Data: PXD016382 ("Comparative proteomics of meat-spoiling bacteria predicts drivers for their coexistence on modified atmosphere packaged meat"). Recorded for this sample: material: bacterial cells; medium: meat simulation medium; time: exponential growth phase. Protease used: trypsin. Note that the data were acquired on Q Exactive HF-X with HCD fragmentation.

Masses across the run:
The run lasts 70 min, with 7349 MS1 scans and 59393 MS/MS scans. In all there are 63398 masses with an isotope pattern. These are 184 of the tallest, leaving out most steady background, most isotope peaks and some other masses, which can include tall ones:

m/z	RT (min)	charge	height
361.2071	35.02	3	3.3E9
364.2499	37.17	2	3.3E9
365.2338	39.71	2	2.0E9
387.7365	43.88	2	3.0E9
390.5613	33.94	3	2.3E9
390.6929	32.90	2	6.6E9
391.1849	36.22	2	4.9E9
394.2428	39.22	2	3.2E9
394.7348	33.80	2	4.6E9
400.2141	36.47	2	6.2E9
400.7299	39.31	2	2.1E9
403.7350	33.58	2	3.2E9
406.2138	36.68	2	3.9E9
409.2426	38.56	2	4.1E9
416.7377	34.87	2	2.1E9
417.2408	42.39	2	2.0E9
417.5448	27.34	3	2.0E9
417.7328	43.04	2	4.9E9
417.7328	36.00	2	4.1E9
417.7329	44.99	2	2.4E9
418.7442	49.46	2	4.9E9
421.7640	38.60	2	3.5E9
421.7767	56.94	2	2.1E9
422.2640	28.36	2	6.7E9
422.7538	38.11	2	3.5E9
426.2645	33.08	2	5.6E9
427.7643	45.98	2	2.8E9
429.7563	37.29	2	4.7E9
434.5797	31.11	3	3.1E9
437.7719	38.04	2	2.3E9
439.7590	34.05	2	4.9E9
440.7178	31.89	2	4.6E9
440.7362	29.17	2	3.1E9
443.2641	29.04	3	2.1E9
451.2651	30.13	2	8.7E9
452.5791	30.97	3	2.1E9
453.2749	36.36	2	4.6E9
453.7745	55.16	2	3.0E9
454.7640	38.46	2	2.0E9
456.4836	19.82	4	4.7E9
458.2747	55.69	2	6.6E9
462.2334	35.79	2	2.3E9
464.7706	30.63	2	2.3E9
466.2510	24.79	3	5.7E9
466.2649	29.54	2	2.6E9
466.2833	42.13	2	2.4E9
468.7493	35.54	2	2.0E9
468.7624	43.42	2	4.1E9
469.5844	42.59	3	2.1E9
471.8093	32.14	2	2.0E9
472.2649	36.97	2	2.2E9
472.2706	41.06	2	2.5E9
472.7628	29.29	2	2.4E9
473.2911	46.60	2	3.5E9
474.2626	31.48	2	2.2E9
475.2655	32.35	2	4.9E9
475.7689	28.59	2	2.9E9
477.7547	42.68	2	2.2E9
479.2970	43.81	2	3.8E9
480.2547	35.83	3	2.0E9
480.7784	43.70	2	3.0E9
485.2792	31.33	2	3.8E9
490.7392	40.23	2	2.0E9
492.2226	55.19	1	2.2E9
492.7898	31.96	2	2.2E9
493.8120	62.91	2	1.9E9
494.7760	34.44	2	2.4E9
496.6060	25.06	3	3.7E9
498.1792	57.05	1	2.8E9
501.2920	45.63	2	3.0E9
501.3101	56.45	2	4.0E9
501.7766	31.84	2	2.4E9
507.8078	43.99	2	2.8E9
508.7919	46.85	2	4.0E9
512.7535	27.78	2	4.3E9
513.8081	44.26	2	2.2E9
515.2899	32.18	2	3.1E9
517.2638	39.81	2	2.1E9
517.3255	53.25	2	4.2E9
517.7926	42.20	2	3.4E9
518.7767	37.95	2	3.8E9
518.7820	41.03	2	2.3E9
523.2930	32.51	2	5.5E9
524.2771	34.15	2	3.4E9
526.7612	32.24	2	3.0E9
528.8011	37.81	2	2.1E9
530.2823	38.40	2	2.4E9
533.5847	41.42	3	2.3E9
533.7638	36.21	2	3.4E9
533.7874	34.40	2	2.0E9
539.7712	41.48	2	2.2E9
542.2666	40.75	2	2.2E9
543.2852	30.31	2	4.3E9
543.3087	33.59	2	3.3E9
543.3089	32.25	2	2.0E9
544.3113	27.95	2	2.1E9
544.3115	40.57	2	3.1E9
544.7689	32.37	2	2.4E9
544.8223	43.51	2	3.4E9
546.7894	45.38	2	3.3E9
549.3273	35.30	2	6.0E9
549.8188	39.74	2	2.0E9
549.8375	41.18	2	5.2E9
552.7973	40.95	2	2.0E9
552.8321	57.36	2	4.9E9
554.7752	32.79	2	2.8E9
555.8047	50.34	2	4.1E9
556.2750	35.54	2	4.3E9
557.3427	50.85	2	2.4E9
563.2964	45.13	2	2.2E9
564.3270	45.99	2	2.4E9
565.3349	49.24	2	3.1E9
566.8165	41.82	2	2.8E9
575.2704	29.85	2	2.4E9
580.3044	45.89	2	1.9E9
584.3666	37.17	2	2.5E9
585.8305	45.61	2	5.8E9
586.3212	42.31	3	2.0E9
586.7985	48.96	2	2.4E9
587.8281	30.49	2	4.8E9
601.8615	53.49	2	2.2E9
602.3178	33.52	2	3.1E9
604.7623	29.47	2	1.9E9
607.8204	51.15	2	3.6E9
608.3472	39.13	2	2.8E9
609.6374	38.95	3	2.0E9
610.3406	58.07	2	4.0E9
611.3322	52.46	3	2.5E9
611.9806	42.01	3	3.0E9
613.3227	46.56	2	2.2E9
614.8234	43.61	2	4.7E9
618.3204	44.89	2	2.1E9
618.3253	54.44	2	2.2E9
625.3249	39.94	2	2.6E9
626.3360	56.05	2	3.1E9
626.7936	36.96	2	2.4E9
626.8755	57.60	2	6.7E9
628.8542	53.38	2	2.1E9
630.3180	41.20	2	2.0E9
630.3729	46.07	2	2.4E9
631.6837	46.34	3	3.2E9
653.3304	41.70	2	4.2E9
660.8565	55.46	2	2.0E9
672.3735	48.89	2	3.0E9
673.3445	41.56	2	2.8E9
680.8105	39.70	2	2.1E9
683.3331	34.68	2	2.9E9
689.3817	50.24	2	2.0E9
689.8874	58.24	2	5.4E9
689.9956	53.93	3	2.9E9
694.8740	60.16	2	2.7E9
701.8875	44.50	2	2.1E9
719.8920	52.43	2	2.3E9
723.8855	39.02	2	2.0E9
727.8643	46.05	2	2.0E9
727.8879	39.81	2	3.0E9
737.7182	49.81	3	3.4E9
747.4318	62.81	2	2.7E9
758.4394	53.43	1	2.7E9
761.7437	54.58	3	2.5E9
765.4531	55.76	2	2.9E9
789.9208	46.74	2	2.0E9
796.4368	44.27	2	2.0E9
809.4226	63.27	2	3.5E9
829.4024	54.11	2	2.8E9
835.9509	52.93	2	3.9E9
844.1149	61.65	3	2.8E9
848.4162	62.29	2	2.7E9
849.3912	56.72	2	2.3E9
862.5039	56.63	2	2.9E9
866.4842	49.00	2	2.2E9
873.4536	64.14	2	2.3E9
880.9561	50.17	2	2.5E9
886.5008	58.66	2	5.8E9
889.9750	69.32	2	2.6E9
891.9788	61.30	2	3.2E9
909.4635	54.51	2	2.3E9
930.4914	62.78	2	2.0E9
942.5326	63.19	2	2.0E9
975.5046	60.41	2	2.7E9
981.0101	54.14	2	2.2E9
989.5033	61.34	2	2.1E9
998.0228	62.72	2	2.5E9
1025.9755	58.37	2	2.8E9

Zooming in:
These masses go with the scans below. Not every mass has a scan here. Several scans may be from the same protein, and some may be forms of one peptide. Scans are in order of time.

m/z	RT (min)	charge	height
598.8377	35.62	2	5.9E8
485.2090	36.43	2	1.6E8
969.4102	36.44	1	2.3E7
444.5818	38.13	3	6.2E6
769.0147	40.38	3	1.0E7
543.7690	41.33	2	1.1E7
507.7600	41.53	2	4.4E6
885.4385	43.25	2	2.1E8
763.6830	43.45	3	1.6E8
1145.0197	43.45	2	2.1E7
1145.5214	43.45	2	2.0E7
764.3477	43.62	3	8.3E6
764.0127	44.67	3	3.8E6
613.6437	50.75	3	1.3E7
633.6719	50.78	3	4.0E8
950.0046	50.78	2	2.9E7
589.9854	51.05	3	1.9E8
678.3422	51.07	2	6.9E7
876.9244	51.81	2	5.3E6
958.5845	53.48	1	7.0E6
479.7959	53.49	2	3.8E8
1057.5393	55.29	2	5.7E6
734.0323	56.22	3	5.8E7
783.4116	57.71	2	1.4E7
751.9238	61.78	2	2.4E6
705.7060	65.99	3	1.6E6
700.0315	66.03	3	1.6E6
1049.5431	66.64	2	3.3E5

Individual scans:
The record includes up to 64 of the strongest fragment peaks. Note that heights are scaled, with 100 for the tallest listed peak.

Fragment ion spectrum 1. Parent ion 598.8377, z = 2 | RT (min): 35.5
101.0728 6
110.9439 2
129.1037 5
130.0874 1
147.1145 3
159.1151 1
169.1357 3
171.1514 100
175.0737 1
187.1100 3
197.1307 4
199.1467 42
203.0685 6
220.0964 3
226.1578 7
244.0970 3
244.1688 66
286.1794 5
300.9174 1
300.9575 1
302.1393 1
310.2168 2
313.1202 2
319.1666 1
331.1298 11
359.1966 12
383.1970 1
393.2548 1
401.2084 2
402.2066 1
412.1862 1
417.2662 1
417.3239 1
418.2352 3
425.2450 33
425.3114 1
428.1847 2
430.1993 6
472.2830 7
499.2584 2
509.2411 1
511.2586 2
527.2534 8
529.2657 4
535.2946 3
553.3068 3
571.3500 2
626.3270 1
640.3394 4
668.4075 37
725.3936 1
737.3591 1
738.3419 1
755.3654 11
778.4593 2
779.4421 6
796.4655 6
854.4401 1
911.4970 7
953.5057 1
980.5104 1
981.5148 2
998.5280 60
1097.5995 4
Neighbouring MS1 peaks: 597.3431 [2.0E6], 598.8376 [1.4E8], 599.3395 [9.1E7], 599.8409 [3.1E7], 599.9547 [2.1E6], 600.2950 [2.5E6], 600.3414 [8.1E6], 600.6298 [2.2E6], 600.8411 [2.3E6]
Hits:
  VVSDQPVIDPK (99%)
From: Gluconokinase (gntK, A0A9Q3XST4)
Peak labels: 147.1145 (y1), 244.1688 (y2), 359.1966 (y3), 472.2830 (y4), 571.3500 (y5), 668.4075 (y6), 796.4655 (y7), 911.4970 (y8), 998.5280 (y9), 1097.5995 (y10), 199.1467 (b2), 286.1794 (b3), 401.2084 (b4), 529.2657 (b5), 626.3270 (b6), 725.3936 (b7), 953.5057 (b9), 129.1037 (y1-H2O), 130.0874 (y1-NH3), 226.1578 (y2-H2O), 778.4593 (y7-H2O), 779.4421 (y7-NH3), 980.5104 (y9-H2O), 383.1970 (b4-H2O), 511.2586 (b5-H2O), 171.1514 (a2), 159.1151 (internal-VS-CO), 169.1357 (internal-PV-CO), 175.0737 (internal-SD-CO), 187.1100 (internal-VS), 197.1307 (internal-PV), 203.0685 (internal-SD), 244.0970 (internal-DQ), 302.1393 (internal-VSD), 310.2168 (internal-PVI), 313.1202 (internal-SDQ-H2O), 331.1298 (internal-SDQ), 425.2450 (internal-PVID), 428.1847 (internal-SDQP), 430.1993 (internal-VSDQ), 101.0728 (immonium Q)

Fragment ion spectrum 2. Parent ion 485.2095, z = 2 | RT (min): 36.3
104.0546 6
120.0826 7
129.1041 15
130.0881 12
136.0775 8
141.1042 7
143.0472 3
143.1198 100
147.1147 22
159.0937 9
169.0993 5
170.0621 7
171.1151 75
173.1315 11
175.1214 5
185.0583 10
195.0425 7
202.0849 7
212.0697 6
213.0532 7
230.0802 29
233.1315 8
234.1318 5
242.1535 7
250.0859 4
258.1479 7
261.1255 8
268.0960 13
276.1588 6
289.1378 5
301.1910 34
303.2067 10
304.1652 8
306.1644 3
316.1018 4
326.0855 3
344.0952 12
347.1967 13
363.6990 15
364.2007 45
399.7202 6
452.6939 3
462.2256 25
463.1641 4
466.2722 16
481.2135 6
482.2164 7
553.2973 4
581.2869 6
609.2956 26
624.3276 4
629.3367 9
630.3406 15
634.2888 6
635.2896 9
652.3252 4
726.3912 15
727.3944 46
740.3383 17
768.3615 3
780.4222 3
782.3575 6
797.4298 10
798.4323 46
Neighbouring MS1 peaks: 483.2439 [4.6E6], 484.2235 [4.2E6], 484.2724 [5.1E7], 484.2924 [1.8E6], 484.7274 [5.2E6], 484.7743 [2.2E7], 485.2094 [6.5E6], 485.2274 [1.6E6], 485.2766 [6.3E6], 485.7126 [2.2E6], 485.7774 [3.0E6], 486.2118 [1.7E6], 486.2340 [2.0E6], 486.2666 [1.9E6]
Hits:
  DNMFDAEK (99%)
From: Gluconokinase (gntK, A0A9Q3XST4)
Peak labels: 147.1147 (y1), 276.1588 (y2), 347.1967 (y3), 462.2256 (y4), 609.2956 (y5), 740.3383 (y6), 230.0802 (b2), 129.1041 (y1-H2O), 130.0881 (y1-NH3), 258.1479 (y2-H2O), 212.0697 (b2-H2O), 213.0532 (b2-NH3), 344.0952 (b3-NH3), 202.0849 (a2), 104.0546 (immonium M), 120.0826 (immonium F)

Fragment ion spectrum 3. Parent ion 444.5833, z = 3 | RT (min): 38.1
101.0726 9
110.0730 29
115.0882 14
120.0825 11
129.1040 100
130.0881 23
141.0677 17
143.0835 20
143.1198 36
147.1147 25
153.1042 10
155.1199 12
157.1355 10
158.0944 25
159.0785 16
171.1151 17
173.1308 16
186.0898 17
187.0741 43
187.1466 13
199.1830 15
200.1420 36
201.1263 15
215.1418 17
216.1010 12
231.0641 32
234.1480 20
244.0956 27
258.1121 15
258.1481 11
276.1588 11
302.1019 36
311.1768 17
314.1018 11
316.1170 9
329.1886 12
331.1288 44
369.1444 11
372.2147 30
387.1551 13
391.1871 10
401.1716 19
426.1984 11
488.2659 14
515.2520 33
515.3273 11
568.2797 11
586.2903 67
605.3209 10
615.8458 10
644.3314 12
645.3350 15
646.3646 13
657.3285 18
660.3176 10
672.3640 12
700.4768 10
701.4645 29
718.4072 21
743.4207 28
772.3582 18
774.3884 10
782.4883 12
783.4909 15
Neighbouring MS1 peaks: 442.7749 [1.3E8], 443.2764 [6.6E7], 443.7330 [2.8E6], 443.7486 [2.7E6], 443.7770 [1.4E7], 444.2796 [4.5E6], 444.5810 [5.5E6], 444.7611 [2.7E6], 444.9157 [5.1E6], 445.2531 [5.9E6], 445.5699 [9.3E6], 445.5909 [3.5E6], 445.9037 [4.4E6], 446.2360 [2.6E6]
Hits:
  TGT[-18.0106]PIHPMAPLSK (80%)
  something unlisted (20%)
From: Gluconokinase (gntK, A0A9Q3XST4), if the peptide is right
Peak labels: 147.1147 (y1), 234.1480 (y2), 515.3273 (y5), 646.3646 (y6), 743.4207 (y7), 372.2147 (y7^2), 615.8458 (y12^2), 159.0785 (b2), 129.1040 (y1-H2O), 130.0881 (y1-NH3), 141.0677 (b2-H2O), 110.0730 (immonium H)

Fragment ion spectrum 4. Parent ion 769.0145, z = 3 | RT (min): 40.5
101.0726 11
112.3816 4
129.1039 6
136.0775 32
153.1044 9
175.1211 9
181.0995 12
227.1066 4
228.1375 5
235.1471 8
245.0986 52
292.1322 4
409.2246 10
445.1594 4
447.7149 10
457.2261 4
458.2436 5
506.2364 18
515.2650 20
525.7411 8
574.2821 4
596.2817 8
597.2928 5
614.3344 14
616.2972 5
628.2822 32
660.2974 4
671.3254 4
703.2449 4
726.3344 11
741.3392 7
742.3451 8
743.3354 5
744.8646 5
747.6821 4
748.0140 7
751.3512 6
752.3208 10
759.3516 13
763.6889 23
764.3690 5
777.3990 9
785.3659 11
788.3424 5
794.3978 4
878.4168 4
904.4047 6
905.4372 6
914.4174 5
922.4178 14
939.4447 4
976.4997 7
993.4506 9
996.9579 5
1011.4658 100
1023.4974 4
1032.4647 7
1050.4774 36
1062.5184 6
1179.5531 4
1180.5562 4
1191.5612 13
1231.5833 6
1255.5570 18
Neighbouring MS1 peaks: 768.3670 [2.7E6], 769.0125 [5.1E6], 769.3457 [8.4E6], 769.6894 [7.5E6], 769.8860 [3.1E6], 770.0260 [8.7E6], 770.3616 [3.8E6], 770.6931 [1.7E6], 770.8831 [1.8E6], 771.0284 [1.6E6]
Hits:
  YVGHSNTYQPM[+15.9949]PENFDAYR (99%)
From: Gluconokinase (gntK, A0A9Q3XST4)
Peak labels: 175.1211 (y1), 409.2246 (y3), 671.3254 (y5), 785.3659 (y6), 914.4174 (y7), 1011.4658 (y8), 506.2364 (y8^2), 1255.5570 (y10), 628.2822 (y10^2), 457.2261 (b4), 759.3516 (b7), 922.4178 (b8), 1050.4774 (b9), 525.7411 (b9^2), 993.4506 (y8-H2O), 1191.5612 (y10-CH4SO), 596.2817 (y10-CH4SO^2), 741.3392 (b7-H2O), 904.4047 (b8-H2O), 1032.4647 (b9-H2O), 752.3208 (b13-NH3^2), 235.1471 (a2), 747.6821 (parent-CH4SO^3), 227.1066 (internal-PE), 245.0986 (internal-PM[+15.9949]), 292.1322 (internal-YQ), 101.0726 (immonium Q), 136.0775 (immonium Y), 748.0140 (parent-CH4SO^3 M+1)
Probably mixed in: QWM[+15.9949]EEVKEPNDQYVGPEGR [z=3] - 458.2436 (y4), 515.2650 (y5), 614.3344 (y6), 777.3990 (y7), 1231.5833 (y11)

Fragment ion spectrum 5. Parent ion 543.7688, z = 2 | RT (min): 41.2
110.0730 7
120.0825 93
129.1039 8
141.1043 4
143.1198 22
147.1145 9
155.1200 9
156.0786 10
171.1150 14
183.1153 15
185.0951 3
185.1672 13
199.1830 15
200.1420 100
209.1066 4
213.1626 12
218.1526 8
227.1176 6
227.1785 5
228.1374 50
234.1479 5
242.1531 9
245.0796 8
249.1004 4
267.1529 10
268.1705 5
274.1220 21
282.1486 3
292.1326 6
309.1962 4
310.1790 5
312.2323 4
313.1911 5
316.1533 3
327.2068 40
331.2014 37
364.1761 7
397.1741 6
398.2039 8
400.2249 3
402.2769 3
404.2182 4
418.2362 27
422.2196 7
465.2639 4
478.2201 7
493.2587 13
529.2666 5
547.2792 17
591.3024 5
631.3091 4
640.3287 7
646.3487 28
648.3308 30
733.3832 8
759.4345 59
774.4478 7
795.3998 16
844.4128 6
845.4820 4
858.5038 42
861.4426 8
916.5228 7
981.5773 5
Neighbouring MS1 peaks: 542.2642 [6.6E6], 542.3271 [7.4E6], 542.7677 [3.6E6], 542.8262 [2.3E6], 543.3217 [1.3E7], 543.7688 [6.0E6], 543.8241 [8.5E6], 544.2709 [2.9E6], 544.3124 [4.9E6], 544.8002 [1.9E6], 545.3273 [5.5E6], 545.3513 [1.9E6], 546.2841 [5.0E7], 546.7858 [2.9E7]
Hits:
  GSFFGLNHAH (99%)
From: Gluconokinase (gntK, A0A9Q3XST4)
Peak labels: 156.0786 (y1), 227.1176 (y2), 364.1761 (y3), 478.2201 (y4), 591.3024 (y5), 648.3308 (y6), 795.3998 (y7), 398.2039 (y7^2), 292.1326 (b3), 209.1066 (y2-H2O), 631.3091 (y6-NH3), 316.1533 (y6-NH3^2), 274.1220 (b3-H2O), 422.2196 (internal-GLNH), 110.0730 (immonium H), 120.0825 (immonium F)

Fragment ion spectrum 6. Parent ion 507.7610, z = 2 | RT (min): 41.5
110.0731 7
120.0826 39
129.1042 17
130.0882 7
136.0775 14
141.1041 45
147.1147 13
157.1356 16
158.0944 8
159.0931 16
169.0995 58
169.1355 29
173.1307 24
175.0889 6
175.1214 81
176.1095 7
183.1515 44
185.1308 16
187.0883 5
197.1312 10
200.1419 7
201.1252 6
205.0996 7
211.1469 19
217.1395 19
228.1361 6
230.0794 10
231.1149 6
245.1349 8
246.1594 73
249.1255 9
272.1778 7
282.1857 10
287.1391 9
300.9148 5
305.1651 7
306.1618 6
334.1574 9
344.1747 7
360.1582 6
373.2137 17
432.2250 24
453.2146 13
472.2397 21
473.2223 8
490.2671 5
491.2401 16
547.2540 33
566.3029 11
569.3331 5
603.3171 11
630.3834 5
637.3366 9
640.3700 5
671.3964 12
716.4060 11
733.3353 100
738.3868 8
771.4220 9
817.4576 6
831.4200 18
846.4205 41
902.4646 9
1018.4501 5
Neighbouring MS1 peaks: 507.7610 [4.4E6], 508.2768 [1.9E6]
Hits:
  APIWDAN[+0.9840]AR (99%)
From: Gluconokinase (gntK, A0A9Q3XST4)
Peak labels: 175.1214 (y1), 246.1594 (y2), 432.2250 (y4), 547.2540 (y5), 733.3353 (y6), 846.4205 (y7), 472.2397 (y8^2), 169.0995 (b2), 282.1857 (b3), 158.0944 (y1-NH3), 141.1041 (a2), 183.1515 (internal-PI-CO), 211.1469 (internal-PI), 159.0931 (immonium W)

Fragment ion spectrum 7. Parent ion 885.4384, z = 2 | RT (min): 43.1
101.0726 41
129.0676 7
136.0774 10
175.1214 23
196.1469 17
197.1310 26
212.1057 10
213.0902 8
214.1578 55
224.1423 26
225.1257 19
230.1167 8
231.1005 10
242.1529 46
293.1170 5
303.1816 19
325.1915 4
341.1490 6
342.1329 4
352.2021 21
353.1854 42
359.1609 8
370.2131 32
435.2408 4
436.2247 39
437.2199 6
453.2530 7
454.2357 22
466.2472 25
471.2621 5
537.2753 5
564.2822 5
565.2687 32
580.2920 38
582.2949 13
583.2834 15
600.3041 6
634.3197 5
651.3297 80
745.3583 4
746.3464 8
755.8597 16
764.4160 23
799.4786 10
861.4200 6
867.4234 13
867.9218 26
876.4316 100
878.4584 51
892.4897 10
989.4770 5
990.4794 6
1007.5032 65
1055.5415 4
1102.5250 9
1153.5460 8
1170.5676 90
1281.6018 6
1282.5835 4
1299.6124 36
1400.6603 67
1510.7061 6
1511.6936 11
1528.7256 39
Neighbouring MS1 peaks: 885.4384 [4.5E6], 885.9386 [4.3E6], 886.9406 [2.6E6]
Hits:
  QLQTEYENIANYQR (99%)
From: Gluconokinase (gntK, A0A9Q3XST4)
Peak labels: 175.1214 (y1), 303.1816 (y2), 466.2472 (y3), 580.2920 (y4), 651.3297 (y5), 764.4160 (y6), 878.4584 (y7), 1007.5032 (y8), 1170.5676 (y9), 1299.6124 (y10), 1400.6603 (y11), 1528.7256 (y12), 242.1529 (b2), 370.2131 (b3), 471.2621 (b4), 600.3041 (b5), 990.4794 (y8-NH3), 1153.5460 (y9-NH3), 1281.6018 (y10-H2O), 1282.5835 (y10-NH3), 1510.7061 (y12-H2O), 1511.6936 (y12-NH3), 755.8597 (y12-H2O^2), 224.1423 (b2-H2O), 225.1257 (b2-NH3), 352.2021 (b3-H2O), 353.1854 (b3-NH3), 453.2530 (b4-H2O), 454.2357 (b4-NH3), 582.2949 (b5-H2O), 583.2834 (b5-NH3), 745.3583 (b6-H2O), 746.3464 (b6-NH3), 1102.5250 (b9-NH3), 101.0726 (a1), 214.1578 (a2), 876.4316 (parent-H2O^2), 212.1057 (internal-QT-H2O), 213.0902 (internal-TE-H2O), 230.1167 (internal-QT), 231.1005 (internal-TE), 293.1170 (internal-EY), 341.1490 (internal-QTE-H2O), 359.1609 (internal-QTE), 136.0774 (immonium Y)

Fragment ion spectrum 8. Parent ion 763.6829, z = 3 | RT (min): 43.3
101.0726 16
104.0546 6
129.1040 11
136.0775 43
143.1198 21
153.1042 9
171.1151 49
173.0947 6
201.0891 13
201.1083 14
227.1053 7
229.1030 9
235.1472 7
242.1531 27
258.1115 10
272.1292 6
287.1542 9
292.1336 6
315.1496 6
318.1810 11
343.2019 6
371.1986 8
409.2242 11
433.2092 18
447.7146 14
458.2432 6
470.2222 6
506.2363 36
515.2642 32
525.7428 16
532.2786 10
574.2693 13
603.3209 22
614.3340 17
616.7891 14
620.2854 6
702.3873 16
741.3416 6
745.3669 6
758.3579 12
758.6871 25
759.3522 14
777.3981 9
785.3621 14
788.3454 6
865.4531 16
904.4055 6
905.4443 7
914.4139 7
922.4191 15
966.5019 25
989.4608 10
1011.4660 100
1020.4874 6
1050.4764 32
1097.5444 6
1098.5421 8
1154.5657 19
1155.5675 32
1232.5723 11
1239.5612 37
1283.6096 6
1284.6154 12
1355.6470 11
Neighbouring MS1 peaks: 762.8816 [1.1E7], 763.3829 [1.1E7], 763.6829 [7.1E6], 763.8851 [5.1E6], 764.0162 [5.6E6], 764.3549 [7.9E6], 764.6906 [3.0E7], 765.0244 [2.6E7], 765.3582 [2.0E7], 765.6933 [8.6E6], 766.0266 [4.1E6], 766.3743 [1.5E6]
Relative to scan 4, the neutral mass is about 15.99 Da lighter. Shared peaks include that scan's b8, b9, b9^2, y3, y6, y7, y8 and y8^2. Shifted by that mass, divided by the ion's charge: scan 4's y10 to 1239.5612, y10^2 to 620.2854.
Hits:
  YVGHSNTYQPMPENFDAYR (90%)
From: Gluconokinase (gntK, A0A9Q3XST4)
Peak labels: 409.2242 (y3), 785.3621 (y6), 914.4139 (y7), 1011.4660 (y8), 506.2363 (y8^2), 1239.5612 (y10), 620.2854 (y10^2), 759.3522 (b7), 922.4191 (b8), 1050.4764 (b9), 525.7428 (b9^2), 574.2693 (b10^2), 741.3416 (b7-H2O), 904.4055 (b8-H2O), 235.1472 (a2), 101.0726 (immonium Q), 104.0546 (immonium M), 136.0775 (immonium Y)
Probably mixed in: VAAEGMTYVAVDGNK [z=2] - 171.1151 (b2), 242.1531 (b3), 318.1810 (y3), 371.1986 (b4), 433.2092 (y4), 532.2786 (y5), 603.3209 (y6), 702.3873 (y7), 865.4531 (y8), 966.5019 (y9), 1097.5444 (y10), 1154.5657 (y11), 1283.6096 (y12)

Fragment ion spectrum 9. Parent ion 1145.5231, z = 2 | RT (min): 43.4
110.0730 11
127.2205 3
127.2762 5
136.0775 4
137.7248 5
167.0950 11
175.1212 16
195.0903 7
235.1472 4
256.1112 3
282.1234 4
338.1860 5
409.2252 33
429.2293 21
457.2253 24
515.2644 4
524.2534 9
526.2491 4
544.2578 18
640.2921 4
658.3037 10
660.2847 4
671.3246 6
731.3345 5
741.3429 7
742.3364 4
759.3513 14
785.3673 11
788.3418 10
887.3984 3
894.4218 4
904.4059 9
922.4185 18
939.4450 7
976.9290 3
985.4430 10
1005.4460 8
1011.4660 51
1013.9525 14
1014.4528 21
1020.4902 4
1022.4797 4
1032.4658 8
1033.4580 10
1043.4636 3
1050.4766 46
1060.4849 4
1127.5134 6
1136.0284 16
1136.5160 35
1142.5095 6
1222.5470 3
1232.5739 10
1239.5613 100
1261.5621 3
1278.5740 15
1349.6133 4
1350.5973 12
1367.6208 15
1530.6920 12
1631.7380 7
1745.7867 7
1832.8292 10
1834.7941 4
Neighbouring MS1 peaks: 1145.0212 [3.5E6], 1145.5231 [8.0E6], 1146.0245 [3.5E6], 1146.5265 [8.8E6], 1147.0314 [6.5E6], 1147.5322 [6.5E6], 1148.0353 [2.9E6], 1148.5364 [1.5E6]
Hits:
  YVGHSNTYQPMPENFDAYR picked at isotope +1 (99%)
From: Gluconokinase (gntK, A0A9Q3XST4)
Peak labels: 175.1212 (y1), 338.1860 (y2), 409.2252 (y3), 524.2534 (y4), 671.3246 (y5), 785.3673 (y6), 1011.4660 (y8), 1142.5095 (y9), 1239.5613 (y10), 1367.6208 (y11), 1530.6920 (y12), 1631.7380 (y13), 1745.7867 (y14), 1832.8292 (y15), 985.4430 (y16^2), 1013.9525 (y17^2), 457.2253 (b4), 544.2578 (b5), 658.3037 (b6), 759.3513 (b7), 922.4185 (b8), 1050.4766 (b9), 1278.5740 (b11), 1222.5470 (y10-NH3), 1349.6133 (y11-H2O), 1350.5973 (y11-NH3), 976.9290 (y16-NH3^2), 1005.4460 (y17-NH3^2), 526.2491 (b5-H2O), 640.2921 (b6-H2O), 741.3429 (b7-H2O), 904.4059 (b8-H2O), 1032.4658 (b9-H2O), 1033.4580 (b9-NH3), 235.1472 (a2), 429.2293 (a4), 894.4218 (a8), 1022.4797 (a9), 1136.5160 (parent-NH3^2), 167.0950 (internal-GH-CO), 195.0903 (internal-GH), 282.1234 (internal-GHS), 110.0730 (immonium H), 136.0775 (immonium Y), 1014.4528 (y17^2 M+1)

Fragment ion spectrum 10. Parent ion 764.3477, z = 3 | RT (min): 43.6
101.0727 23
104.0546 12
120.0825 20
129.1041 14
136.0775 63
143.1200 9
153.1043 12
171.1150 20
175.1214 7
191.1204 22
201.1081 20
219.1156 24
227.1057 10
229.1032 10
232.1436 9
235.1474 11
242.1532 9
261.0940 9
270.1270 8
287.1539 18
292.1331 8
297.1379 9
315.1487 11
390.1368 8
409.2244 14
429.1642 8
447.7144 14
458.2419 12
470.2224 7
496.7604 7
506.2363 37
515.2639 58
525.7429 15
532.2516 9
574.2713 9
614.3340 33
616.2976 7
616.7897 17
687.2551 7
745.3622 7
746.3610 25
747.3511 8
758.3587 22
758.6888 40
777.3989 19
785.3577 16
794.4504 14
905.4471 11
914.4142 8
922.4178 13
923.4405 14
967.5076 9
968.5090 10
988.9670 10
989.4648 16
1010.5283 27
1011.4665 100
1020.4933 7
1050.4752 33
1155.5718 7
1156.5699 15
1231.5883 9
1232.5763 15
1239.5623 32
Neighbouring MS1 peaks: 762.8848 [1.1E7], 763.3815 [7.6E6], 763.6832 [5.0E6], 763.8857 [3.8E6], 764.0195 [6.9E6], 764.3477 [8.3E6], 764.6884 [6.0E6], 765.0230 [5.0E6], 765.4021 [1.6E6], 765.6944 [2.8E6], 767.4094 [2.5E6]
Hits:
  YVGHSNTYQPMPENFDAYR picked at isotope +2 (90%)
From: Gluconokinase (gntK, A0A9Q3XST4)
Peak labels: 175.1214 (y1), 409.2244 (y3), 914.4142 (y7), 1011.4665 (y8), 506.2363 (y8^2), 1239.5623 (y10), 922.4178 (b8), 1050.4752 (b9), 525.7429 (b9^2), 574.2713 (b10^2), 235.1474 (a2), 101.0727 (immonium Q), 104.0546 (immonium M), 120.0825 (immonium F), 136.0775 (immonium Y)

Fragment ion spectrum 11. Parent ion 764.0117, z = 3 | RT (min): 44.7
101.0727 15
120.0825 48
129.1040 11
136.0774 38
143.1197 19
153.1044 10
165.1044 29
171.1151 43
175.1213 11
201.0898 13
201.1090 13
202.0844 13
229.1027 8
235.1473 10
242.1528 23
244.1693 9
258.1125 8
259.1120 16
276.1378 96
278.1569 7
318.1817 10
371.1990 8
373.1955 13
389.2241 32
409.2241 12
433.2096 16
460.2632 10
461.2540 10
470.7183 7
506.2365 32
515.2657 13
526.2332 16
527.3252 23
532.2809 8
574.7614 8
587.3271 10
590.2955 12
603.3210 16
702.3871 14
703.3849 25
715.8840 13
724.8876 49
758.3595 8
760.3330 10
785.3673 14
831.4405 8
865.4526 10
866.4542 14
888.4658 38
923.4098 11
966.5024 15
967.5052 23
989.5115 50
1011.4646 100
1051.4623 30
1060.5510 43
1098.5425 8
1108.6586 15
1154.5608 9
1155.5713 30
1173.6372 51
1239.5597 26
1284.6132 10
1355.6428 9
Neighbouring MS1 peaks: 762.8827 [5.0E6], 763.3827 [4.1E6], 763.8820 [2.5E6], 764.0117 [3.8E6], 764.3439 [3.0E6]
Relative to scan 8, this peptide measures about 0.99 Da heavier. The peaks in common include scan 8's y3, y6, y8, y8^2 and y10. Shifted by that mass, divided by the ion's charge: that scan's b7 to 760.3330, b9 to 1051.4623, b9^2 to 526.2332, b10^2 to 574.7614.
Hits:
  YVGHSN[+0.9840]TYQPMPENFDAYR (80%)
  something unlisted (20%)
From: Gluconokinase (gntK, A0A9Q3XST4), if the peptide is right
Peak labels: 175.1213 (y1), 409.2241 (y3), 785.3673 (y6), 1011.4646 (y8), 506.2365 (y8^2), 1239.5597 (y10), 760.3330 (b7), 1051.4623 (b9), 526.2332 (b9^2), 574.7614 (b10^2), 235.1473 (a2), 101.0727 (immonium Q), 120.0825 (immonium F), 136.0774 (immonium Y)

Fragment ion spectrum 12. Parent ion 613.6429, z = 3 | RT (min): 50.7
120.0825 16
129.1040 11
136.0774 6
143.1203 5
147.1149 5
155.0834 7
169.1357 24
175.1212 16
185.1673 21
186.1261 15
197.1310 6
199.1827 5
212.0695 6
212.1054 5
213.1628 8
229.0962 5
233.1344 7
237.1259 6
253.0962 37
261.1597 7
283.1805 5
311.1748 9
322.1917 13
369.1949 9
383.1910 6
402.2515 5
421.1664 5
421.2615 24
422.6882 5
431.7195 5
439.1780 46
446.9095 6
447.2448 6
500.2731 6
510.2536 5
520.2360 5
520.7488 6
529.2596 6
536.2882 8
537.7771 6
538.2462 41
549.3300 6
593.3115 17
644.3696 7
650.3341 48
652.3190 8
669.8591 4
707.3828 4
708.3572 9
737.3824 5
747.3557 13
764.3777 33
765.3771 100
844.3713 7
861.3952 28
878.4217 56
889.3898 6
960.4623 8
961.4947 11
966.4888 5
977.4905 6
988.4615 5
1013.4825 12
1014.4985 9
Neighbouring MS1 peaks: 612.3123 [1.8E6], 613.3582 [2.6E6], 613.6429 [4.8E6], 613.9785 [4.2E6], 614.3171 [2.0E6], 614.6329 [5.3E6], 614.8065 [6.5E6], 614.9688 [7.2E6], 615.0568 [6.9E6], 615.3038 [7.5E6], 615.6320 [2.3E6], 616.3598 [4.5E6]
Hits:
  DHWVIGGPVNNGGDVFR (99%)
From: Gluconokinase (gntK, A0A9Q3XST4)
Peak labels: 175.1212 (y1), 322.1917 (y2), 421.2615 (y3), 536.2882 (y4), 593.3115 (y5), 650.3341 (y6), 764.3777 (y7), 878.4217 (y8), 977.4905 (y9), 537.7771 (y10^2), 253.0962 (b2), 439.1780 (b3), 538.2462 (b4), 708.3572 (b6), 765.3771 (b7), 383.1910 (b7^2), 431.7195 (b8^2), 961.4947 (b9), 652.3190 (b13^2), 861.3952 (y8-NH3), 960.4623 (y9-NH3), 529.2596 (y10-NH3^2), 421.1664 (b3-H2O), 520.2360 (b4-H2O), 510.2536 (a4), 737.3824 (a7), 155.0834 (internal-GP), 169.1357 (internal-PV-CO), 185.1673 (internal-VI-CO), 197.1310 (internal-PV), 212.1054 (internal-GGP), 213.1628 (internal-VI), 229.0962 (internal-NN), 311.1748 (internal-PVN), 120.0825 (immonium F)

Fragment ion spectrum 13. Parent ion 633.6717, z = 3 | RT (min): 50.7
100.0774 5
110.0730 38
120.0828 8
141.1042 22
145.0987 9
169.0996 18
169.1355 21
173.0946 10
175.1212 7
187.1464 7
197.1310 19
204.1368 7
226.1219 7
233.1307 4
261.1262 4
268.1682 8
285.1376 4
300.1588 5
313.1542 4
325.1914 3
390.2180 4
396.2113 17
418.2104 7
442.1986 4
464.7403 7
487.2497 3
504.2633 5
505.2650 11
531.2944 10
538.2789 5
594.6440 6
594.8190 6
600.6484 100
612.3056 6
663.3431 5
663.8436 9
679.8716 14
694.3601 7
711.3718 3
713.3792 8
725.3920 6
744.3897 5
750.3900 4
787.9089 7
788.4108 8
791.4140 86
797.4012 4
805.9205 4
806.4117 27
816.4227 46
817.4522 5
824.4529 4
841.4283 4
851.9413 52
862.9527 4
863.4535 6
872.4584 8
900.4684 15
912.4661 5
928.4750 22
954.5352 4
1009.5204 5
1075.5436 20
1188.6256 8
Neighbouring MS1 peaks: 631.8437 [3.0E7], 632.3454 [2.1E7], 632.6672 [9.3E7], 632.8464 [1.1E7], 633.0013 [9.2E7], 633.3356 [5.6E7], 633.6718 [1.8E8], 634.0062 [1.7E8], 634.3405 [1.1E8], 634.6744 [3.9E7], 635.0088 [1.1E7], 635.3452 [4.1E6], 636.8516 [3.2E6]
Hits:
  VPAGSEGLIFHPYLGGER (99%)
From: Gluconokinase (gntK, A0A9Q3XST4)
Peak labels: 175.1212 (y1), 418.2104 (y4), 531.2944 (y5), 694.3601 (y6), 791.4140 (y7), 396.2113 (y7^2), 928.4750 (y8), 464.7403 (y8^2), 1075.5436 (y9), 538.2789 (y9^2), 1188.6256 (y10), 594.8190 (y10^2), 679.8716 (y12^2), 744.3897 (y13^2), 787.9089 (y14^2), 816.4227 (y15^2), 851.9413 (y16^2), 900.4684 (y17^2), 600.6484 (y17^3), 197.1310 (b2), 268.1682 (b3), 325.1914 (b4), 711.3718 (b8), 824.4529 (b9), 862.9527 (b17^2), 169.1355 (a2), 141.1042 (internal-PA-CO), 169.0996 (internal-PA), 226.1219 (internal-PAG), 233.1307 (internal-PY-CO), 261.1262 (internal-PY), 285.1376 (internal-FH), 300.1588 (internal-EGL), 313.1542 (internal-PAGS), 442.1986 (internal-PAGSE), 110.0730 (immonium H), 120.0828 (immonium F), 788.4108 (y14^2 M+1), 863.4535 (b17^2 M+1)

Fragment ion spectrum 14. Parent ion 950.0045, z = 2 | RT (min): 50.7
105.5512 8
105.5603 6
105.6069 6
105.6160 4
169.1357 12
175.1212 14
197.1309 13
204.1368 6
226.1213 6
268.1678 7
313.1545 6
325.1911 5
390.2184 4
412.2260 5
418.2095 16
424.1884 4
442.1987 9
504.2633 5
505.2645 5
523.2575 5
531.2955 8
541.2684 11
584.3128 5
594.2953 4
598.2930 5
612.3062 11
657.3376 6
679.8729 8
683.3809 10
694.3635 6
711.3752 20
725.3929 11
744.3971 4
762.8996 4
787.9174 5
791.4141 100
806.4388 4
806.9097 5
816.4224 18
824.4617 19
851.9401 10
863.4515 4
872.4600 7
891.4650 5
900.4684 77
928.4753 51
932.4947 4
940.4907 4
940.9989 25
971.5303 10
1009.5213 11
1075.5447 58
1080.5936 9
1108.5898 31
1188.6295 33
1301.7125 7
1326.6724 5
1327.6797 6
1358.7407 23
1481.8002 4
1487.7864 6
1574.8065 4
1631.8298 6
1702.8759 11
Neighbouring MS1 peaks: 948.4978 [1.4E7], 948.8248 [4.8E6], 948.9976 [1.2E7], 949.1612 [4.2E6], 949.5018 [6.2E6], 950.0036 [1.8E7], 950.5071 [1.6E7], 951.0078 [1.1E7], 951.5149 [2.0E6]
The same neutral mass as scan 13, in a different charge state and at about the same time. The peaks in common include scan 13's y9, y10, y12^2, y13^2, y14^2, y15^2, y16^2 and y17^2.
Hits:
  VPAGSEGLIFHPYLGGER (99%)
From: Gluconokinase (gntK, A0A9Q3XST4)
Peak labels: 175.1212 (y1), 418.2095 (y4), 531.2955 (y5), 694.3635 (y6), 791.4141 (y7), 928.4753 (y8), 1075.5447 (y9), 1188.6295 (y10), 1301.7125 (y11), 1358.7407 (y12), 679.8729 (y12^2), 1487.7864 (y13), 744.3971 (y13^2), 1574.8065 (y14), 787.9174 (y14^2), 1631.8298 (y15), 816.4224 (y15^2), 1702.8759 (y16), 851.9401 (y16^2), 900.4684 (y17^2), 197.1309 (b2), 268.1678 (b3), 325.1911 (b4), 412.2260 (b5), 541.2684 (b6), 598.2930 (b7), 711.3752 (b8), 824.4617 (b9), 971.5303 (b10), 1108.5898 (b11), 1481.8002 (b14), 891.4650 (y17-H2O^2), 523.2575 (b6-H2O), 169.1357 (a2), 683.3809 (a8), 1080.5936 (a11), 940.9989 (parent-H2O^2), 226.1213 (internal-PAG), 313.1545 (internal-PAGS), 442.1987 (internal-PAGSE)

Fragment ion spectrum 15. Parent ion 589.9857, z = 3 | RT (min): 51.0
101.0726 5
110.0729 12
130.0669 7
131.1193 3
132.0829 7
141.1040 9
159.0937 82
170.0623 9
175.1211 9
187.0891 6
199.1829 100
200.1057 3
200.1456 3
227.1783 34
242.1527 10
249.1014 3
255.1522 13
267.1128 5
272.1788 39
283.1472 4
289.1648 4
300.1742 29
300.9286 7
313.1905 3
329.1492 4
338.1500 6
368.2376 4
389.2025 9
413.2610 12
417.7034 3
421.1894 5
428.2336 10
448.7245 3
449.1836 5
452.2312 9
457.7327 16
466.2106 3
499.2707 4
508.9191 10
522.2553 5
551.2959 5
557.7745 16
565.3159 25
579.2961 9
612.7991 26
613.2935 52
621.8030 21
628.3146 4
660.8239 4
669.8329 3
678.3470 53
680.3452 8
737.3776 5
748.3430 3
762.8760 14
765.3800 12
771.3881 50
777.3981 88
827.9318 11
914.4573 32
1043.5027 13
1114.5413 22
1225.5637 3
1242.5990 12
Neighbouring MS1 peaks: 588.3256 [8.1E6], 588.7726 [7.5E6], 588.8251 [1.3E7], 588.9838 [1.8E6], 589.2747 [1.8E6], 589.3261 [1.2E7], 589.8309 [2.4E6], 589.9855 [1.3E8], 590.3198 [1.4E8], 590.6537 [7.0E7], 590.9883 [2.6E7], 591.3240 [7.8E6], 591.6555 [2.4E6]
Hits:
  LLWLQAEHPDIYNR (50%)
  ILWLQAEHPDIYNR (50%)
Leucine and isoleucine cannot be told apart here.
From: Gluconokinase (gntK, A0A9Q3XST4)
Peak labels (first sequence): 175.1211 (y1), 289.1648 (y2), 452.2312 (y3), 565.3159 (y4), 680.3452 (y5), 777.3981 (y6), 389.2025 (y6^2), 914.4573 (y7), 457.7327 (y7^2), 1043.5027 (y8), 522.2553 (y8^2), 1114.5413 (y9), 557.7745 (y9^2), 1242.5990 (y10), 621.8030 (y10^2), 678.3470 (y11^2), 771.3881 (y12^2), 827.9318 (y13^2), 227.1783 (b2), 413.2610 (b3), 448.7245 (y7-H2O^2), 1225.5637 (y10-NH3), 612.7991 (y10-H2O^2), 613.2935 (y10-NH3^2), 669.8329 (y11-NH3^2), 762.8760 (y12-NH3^2), 199.1829 (a2), 200.1057 (internal-QA), 242.1527 (internal-LQ), 249.1014 (internal-EH-H2O), 267.1128 (internal-EH), 272.1788 (internal-LW-CO), 300.1742 (internal-LW), 313.1905 (internal-LQA), 329.1492 (internal-QAE), 338.1500 (internal-AEH), 428.2336 (internal-WLQ), 466.2106 (internal-QAEH), 499.2707 (internal-WLQA), 101.0726 (immonium Q), 110.0729 (immonium H), 159.0937 (immonium W)

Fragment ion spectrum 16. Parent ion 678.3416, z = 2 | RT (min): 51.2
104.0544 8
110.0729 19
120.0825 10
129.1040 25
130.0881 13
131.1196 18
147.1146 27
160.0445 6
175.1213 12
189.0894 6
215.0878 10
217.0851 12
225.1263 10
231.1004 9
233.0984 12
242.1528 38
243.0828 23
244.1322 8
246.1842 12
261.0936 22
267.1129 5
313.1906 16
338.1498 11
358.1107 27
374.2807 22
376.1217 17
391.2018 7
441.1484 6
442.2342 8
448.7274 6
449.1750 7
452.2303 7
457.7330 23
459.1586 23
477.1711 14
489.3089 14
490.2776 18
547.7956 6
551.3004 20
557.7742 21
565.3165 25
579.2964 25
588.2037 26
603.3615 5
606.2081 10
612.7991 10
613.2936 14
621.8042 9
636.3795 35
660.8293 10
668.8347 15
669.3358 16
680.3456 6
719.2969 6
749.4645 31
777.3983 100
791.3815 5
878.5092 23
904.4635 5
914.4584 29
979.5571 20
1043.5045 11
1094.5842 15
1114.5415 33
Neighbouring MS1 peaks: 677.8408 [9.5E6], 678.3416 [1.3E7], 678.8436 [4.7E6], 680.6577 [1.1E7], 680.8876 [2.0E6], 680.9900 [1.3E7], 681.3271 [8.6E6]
Hits:
  LQAEHPDIYNR (90%)
From: Gluconokinase (gntK, A0A9Q3XST4)
Peak labels: 175.1213 (y1), 452.2303 (y3), 565.3165 (y4), 680.3456 (y5), 777.3983 (y6), 914.4584 (y7), 457.7330 (y7^2), 1043.5045 (y8), 1114.5415 (y9), 557.7742 (y9^2), 621.8042 (y10^2), 242.1528 (b2), 313.1906 (b3), 442.2342 (b4), 579.2964 (b5), 791.3815 (b7), 904.4635 (b8), 448.7274 (y7-H2O^2), 612.7991 (y10-H2O^2), 613.2936 (y10-NH3^2), 225.1263 (b2-NH3), 551.3004 (a5), 669.3358 (parent-H2O^2), 267.1129 (internal-EH), 338.1498 (internal-AEH), 391.2018 (internal-IYN), 110.0729 (immonium H)

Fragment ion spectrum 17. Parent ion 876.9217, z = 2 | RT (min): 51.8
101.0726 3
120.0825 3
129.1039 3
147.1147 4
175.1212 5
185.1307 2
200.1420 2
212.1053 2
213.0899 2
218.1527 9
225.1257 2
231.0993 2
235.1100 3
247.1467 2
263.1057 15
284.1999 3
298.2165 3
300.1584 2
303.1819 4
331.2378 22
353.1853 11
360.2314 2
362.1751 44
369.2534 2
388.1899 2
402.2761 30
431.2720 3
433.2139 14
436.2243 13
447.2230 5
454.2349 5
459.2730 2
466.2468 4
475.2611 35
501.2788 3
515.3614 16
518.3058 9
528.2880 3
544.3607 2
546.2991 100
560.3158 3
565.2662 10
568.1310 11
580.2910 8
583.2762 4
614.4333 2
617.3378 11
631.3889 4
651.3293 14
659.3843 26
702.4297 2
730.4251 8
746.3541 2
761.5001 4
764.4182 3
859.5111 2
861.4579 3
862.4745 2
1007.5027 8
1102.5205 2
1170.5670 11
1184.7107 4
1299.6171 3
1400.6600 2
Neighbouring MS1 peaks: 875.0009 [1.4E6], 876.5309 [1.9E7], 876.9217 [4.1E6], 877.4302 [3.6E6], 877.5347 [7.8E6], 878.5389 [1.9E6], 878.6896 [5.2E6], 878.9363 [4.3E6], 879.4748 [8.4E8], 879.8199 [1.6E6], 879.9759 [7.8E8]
Compared with scan 7, this peptide measures about 17.03 Da lighter. The peaks in common include that scan's y3, y4, y5, y6, y8, y9, y10 and y11. Moved by the same mass: that scan's b2 to 225.1257, b3 to 353.1853, b4 to 454.2349, b5 to 583.2762.
Hits:
  [-17.0265]-QLQTEYENIANYQR (99%)
From: Gluconokinase (gntK, A0A9Q3XST4)
Peak labels: 175.1212 (y1), 303.1819 (y2), 466.2468 (y3), 580.2910 (y4), 651.3293 (y5), 764.4182 (y6), 1007.5027 (y8), 1170.5670 (y9), 1299.6171 (y10), 1400.6600 (y11), 225.1257 (b2), 353.1853 (b3), 454.2349 (b4), 583.2762 (b5), 1102.5205 (b9), 436.2243 (b4-H2O), 565.2662 (b5-H2O), 101.0726 (immonium Q)

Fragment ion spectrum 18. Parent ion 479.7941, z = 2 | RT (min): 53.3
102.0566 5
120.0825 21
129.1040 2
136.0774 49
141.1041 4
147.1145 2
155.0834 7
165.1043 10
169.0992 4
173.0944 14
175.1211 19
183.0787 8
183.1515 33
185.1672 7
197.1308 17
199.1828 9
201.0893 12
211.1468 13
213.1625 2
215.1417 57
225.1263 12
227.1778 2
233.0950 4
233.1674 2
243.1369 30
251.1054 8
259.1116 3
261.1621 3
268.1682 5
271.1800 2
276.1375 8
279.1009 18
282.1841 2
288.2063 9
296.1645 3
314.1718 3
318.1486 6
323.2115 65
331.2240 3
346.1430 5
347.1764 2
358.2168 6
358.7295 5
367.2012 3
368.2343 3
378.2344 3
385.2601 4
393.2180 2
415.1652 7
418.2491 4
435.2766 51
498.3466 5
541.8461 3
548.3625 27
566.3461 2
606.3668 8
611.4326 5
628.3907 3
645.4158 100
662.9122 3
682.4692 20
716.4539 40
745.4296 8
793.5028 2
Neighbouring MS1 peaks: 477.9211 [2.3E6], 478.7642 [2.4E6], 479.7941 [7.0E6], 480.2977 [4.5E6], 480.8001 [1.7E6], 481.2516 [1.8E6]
Hits:
  ELAPIFIR (99%)
From: Gluconokinase (gntK, A0A9Q3XST4)
Peak labels: 175.1211 (y1), 288.2063 (y2), 435.2766 (y3), 548.3625 (y4), 645.4158 (y5), 323.2115 (y5^2), 716.4539 (y6), 358.7295 (y6^2), 243.1369 (b2), 314.1718 (b3), 271.1800 (y2-NH3), 418.2491 (y3-NH3), 628.3907 (y5-NH3), 225.1263 (b2-H2O), 296.1645 (b3-H2O), 393.2180 (b4-H2O), 102.0566 (a1), 215.1417 (a2), 141.1041 (internal-AP-CO), 169.0992 (internal-AP), 183.1515 (internal-PI-CO), 211.1468 (internal-PI), 233.1674 (internal-IF-CO), 261.1621 (internal-IF), 282.1841 (internal-LAP), 358.2168 (internal-PIF), 120.0825 (immonium F)
Probably mixed in: FQAILPLR [z=2] - 276.1375 (b2), 347.1764 (b3), 385.2601 (y3), 498.3466 (y4), 611.4326 (y5), 682.4692 (y6)

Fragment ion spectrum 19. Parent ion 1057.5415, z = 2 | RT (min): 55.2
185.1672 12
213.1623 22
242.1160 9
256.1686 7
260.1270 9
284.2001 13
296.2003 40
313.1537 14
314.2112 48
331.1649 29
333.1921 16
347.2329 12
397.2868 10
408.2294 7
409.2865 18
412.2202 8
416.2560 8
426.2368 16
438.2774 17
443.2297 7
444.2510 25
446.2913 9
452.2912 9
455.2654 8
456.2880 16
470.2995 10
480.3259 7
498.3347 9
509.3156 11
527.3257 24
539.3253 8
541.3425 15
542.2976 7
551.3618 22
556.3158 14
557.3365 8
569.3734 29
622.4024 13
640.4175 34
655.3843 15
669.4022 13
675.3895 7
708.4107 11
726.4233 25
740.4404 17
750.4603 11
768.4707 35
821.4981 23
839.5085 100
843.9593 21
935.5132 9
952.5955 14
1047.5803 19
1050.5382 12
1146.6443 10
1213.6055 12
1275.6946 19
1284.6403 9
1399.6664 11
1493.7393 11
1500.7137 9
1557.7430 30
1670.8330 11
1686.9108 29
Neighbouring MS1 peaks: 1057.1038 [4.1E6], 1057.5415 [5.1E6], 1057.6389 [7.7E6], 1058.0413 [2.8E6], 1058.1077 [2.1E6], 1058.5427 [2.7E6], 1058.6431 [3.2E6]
Hits:
  STAALLGTDAYDLM[+15.9949]TQIASR (99%)
From: Gluconokinase (gntK, A0A9Q3XST4)
Peak labels: 333.1921 (y3), 675.3895 (y6), 935.5132 (y8), 1050.5382 (y9), 1213.6055 (y10), 1284.6403 (y11), 1399.6664 (y12), 1500.7137 (y13), 1557.7430 (y14), 1670.8330 (y15), 260.1270 (b3), 331.1649 (b4), 444.2510 (b5), 557.3365 (b6), 1493.7393 (y14-CH4SO), 242.1160 (b3-H2O), 313.1537 (b4-H2O), 426.2368 (b5-H2O), 539.3253 (b6-H2O), 416.2560 (a5), 256.1686 (internal-AAL), 284.2001 (internal-LLG)

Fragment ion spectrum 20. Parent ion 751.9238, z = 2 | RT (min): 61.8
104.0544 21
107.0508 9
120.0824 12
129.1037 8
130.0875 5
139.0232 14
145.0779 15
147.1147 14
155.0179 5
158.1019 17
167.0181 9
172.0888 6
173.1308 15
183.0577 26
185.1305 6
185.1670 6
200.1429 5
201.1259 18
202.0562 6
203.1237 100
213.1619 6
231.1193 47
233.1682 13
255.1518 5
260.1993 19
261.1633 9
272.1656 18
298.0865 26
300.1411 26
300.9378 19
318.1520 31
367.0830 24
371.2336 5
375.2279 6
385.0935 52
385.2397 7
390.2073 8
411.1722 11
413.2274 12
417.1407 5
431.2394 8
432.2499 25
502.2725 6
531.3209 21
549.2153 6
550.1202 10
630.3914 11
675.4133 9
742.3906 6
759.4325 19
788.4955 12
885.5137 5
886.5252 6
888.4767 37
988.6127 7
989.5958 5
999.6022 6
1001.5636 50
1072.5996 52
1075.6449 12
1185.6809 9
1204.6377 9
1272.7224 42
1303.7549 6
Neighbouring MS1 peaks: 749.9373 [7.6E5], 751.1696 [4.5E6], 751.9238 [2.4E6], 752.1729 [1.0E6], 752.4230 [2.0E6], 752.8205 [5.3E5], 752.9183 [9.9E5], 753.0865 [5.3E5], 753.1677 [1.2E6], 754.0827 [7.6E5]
Hits:
  MVSLALEEVVGDLK (99%)
From: Gluconokinase (gntK, A0A9Q3XST4)
Peak labels: 147.1147 (y1), 260.1993 (y2), 375.2279 (y3), 432.2499 (y4), 531.3209 (y5), 630.3914 (y6), 759.4325 (y7), 888.4767 (y8), 1001.5636 (y9), 1072.5996 (y10), 1185.6809 (y11), 1272.7224 (y12), 231.1193 (b2), 318.1520 (b3), 431.2394 (b4), 502.2725 (b5), 129.1037 (y1-H2O), 130.0875 (y1-NH3), 300.1411 (b3-H2O), 413.2274 (b4-H2O), 203.1237 (a2), 173.1308 (internal-SL-CO), 185.1305 (internal-LA), 201.1259 (internal-SL), 272.1656 (internal-SLA), 371.2336 (internal-VSLA), 104.0544 (immonium M)

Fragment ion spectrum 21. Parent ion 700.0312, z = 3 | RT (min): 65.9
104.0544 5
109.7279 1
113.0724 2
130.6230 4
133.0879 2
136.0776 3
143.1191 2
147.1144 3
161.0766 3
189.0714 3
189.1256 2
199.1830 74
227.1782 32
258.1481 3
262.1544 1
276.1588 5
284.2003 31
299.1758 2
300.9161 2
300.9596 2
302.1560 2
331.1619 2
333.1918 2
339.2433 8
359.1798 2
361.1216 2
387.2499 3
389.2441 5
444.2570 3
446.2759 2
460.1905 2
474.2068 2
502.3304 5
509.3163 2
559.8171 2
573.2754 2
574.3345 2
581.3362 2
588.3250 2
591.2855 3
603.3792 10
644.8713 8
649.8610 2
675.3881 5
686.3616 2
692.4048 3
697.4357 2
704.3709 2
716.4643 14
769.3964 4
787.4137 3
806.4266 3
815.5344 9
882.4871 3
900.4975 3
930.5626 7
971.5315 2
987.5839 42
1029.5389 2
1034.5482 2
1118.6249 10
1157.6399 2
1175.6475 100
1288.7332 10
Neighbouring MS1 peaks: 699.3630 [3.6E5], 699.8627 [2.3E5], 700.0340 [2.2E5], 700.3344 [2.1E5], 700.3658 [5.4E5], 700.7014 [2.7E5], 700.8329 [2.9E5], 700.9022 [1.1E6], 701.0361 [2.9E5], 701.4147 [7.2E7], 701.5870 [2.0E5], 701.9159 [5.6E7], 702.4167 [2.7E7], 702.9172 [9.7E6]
Compared with scan 19, this peptide measures about 16.00 Da lighter. Recurring here: scan 19's b4, b5, y3 and y6. Moved by the same mass: scan 19's y9 to 1034.5482.
Hits:
  STAALLGTDAYDLMTQIASR (90%)
From: Gluconokinase (gntK, A0A9Q3XST4)
Peak labels: 262.1544 (y2), 333.1918 (y3), 446.2759 (y4), 574.3345 (y5), 675.3881 (y6), 806.4266 (y7), 1034.5482 (y9), 331.1619 (b4), 444.2570 (b5), 104.0544 (immonium M), 136.0776 (immonium Y)

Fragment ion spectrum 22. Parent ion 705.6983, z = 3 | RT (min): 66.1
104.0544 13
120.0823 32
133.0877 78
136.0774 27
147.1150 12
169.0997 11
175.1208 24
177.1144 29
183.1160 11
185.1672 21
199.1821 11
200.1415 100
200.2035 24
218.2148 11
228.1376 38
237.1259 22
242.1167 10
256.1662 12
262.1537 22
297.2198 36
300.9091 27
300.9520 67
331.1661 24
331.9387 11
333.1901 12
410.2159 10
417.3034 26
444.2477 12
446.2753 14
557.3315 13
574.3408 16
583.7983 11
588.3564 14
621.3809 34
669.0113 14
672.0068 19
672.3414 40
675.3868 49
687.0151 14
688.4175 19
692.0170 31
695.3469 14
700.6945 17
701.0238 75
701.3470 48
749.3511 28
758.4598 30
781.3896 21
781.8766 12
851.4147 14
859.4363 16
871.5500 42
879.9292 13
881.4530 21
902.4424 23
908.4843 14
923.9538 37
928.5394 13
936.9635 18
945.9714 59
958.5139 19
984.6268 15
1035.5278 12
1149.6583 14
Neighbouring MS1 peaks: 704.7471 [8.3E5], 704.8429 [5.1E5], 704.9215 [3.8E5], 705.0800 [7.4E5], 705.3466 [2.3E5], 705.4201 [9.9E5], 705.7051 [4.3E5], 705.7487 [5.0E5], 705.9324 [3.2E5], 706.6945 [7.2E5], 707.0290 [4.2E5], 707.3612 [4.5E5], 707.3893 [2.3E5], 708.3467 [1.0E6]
Hits:
  STAALLGTDAYDLM[+15.9949]TQIASR picked at isotope +1 (90%)
From: Gluconokinase (gntK, A0A9Q3XST4)
Peak labels: 175.1208 (y1), 262.1537 (y2), 333.1901 (y3), 446.2753 (y4), 574.3408 (y5), 675.3868 (y6), 331.1661 (b4), 444.2477 (b5), 557.3315 (b6), 242.1167 (b3-H2O), 104.0544 (immonium M), 136.0774 (immonium Y)

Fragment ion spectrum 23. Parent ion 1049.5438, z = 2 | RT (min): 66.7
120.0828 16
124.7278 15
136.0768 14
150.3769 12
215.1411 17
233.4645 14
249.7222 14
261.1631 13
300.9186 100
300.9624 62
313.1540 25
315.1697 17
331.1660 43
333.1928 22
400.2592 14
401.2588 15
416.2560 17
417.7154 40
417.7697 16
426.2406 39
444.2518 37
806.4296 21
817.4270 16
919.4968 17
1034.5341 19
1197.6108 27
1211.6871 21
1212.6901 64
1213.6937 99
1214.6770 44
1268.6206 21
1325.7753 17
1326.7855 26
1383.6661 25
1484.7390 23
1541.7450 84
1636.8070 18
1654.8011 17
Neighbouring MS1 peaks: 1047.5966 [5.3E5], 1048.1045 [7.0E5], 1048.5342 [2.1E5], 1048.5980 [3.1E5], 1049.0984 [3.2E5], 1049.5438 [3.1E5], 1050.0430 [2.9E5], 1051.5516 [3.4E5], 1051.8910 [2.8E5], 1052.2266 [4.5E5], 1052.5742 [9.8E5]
Same neutral mass as scan 21, at another charge. Recurring here: that scan's b4, b5, y3, y7 and y9.
Hits:
  STAALLGTDAYDLMTQIASR (99%)
From: Gluconokinase (gntK, A0A9Q3XST4)
Peak labels: 333.1928 (y3), 806.4296 (y7), 1034.5341 (y9), 1197.6108 (y10), 1383.6661 (y12), 1484.7390 (y13), 1541.7450 (y14), 331.1660 (b4), 444.2518 (b5), 1636.8070 (y15-H2O), 313.1540 (b4-H2O), 426.2406 (b5-H2O), 416.2560 (a5), 136.0768 (immonium Y)

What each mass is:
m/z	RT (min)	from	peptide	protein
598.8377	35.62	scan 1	VVSDQPVIDPK	gntK
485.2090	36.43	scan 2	DNMFDAEK	gntK
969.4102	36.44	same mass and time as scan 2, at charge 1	DNMFDAEK	gntK
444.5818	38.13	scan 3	TGT[-18.0106]PIHPMAPLSK (uncertain)	gntK, if the peptide is right
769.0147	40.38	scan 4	YVGHSNTYQPM[+15.9949]PENFDAYR	gntK
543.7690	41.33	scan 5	GSFFGLNHAH	gntK
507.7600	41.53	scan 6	APIWDAN[+0.9840]AR	gntK
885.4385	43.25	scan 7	QLQTEYENIANYQR	gntK
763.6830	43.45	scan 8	YVGHSNTYQPMPENFDAYR	gntK
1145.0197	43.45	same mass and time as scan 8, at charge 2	YVGHSNTYQPMPENFDAYR	gntK
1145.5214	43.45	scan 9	YVGHSNTYQPMPENFDAYR picked at isotope +1	gntK
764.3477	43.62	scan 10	YVGHSNTYQPMPENFDAYR picked at isotope +2	gntK
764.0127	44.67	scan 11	YVGHSN[+0.9840]TYQPMPENFDAYR (uncertain)	gntK, if the peptide is right
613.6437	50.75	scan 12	DHWVIGGPVNNGGDVFR	gntK
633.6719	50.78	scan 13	VPAGSEGLIFHPYLGGER	gntK
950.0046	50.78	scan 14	VPAGSEGLIFHPYLGGER	gntK
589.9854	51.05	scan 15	LLWLQAEHPDIYNR (I or L uncertain)	gntK
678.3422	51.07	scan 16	LQAEHPDIYNR	gntK
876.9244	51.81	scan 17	[-17.0265]-QLQTEYENIANYQR	gntK
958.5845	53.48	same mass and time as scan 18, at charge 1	ELAPIFIR	gntK
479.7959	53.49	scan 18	ELAPIFIR	gntK
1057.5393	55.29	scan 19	STAALLGTDAYDLM[+15.9949]TQIASR	gntK
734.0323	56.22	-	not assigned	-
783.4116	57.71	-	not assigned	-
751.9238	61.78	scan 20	MVSLALEEVVGDLK	gntK
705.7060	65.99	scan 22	STAALLGTDAYDLM[+15.9949]TQIASR picked at isotope +1	gntK
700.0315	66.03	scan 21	STAALLGTDAYDLMTQIASR	gntK
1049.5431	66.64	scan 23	STAALLGTDAYDLMTQIASR	gntK

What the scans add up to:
- Scans 1, 2, 4, 5, 6, 7, 8, 9, 10, 12, 13, 14, 15, 16, 17, 18, 19, 20, 21, 22 and 23: 13 peptides of Gluconokinase (gntK, A0A9Q3XST4). These scans cover residues 139-152, 269-279, 290-306, 310-374, 393-406, 465-491 and 495-508 of its 512 residues. Scans 3 and 11 may belong here too.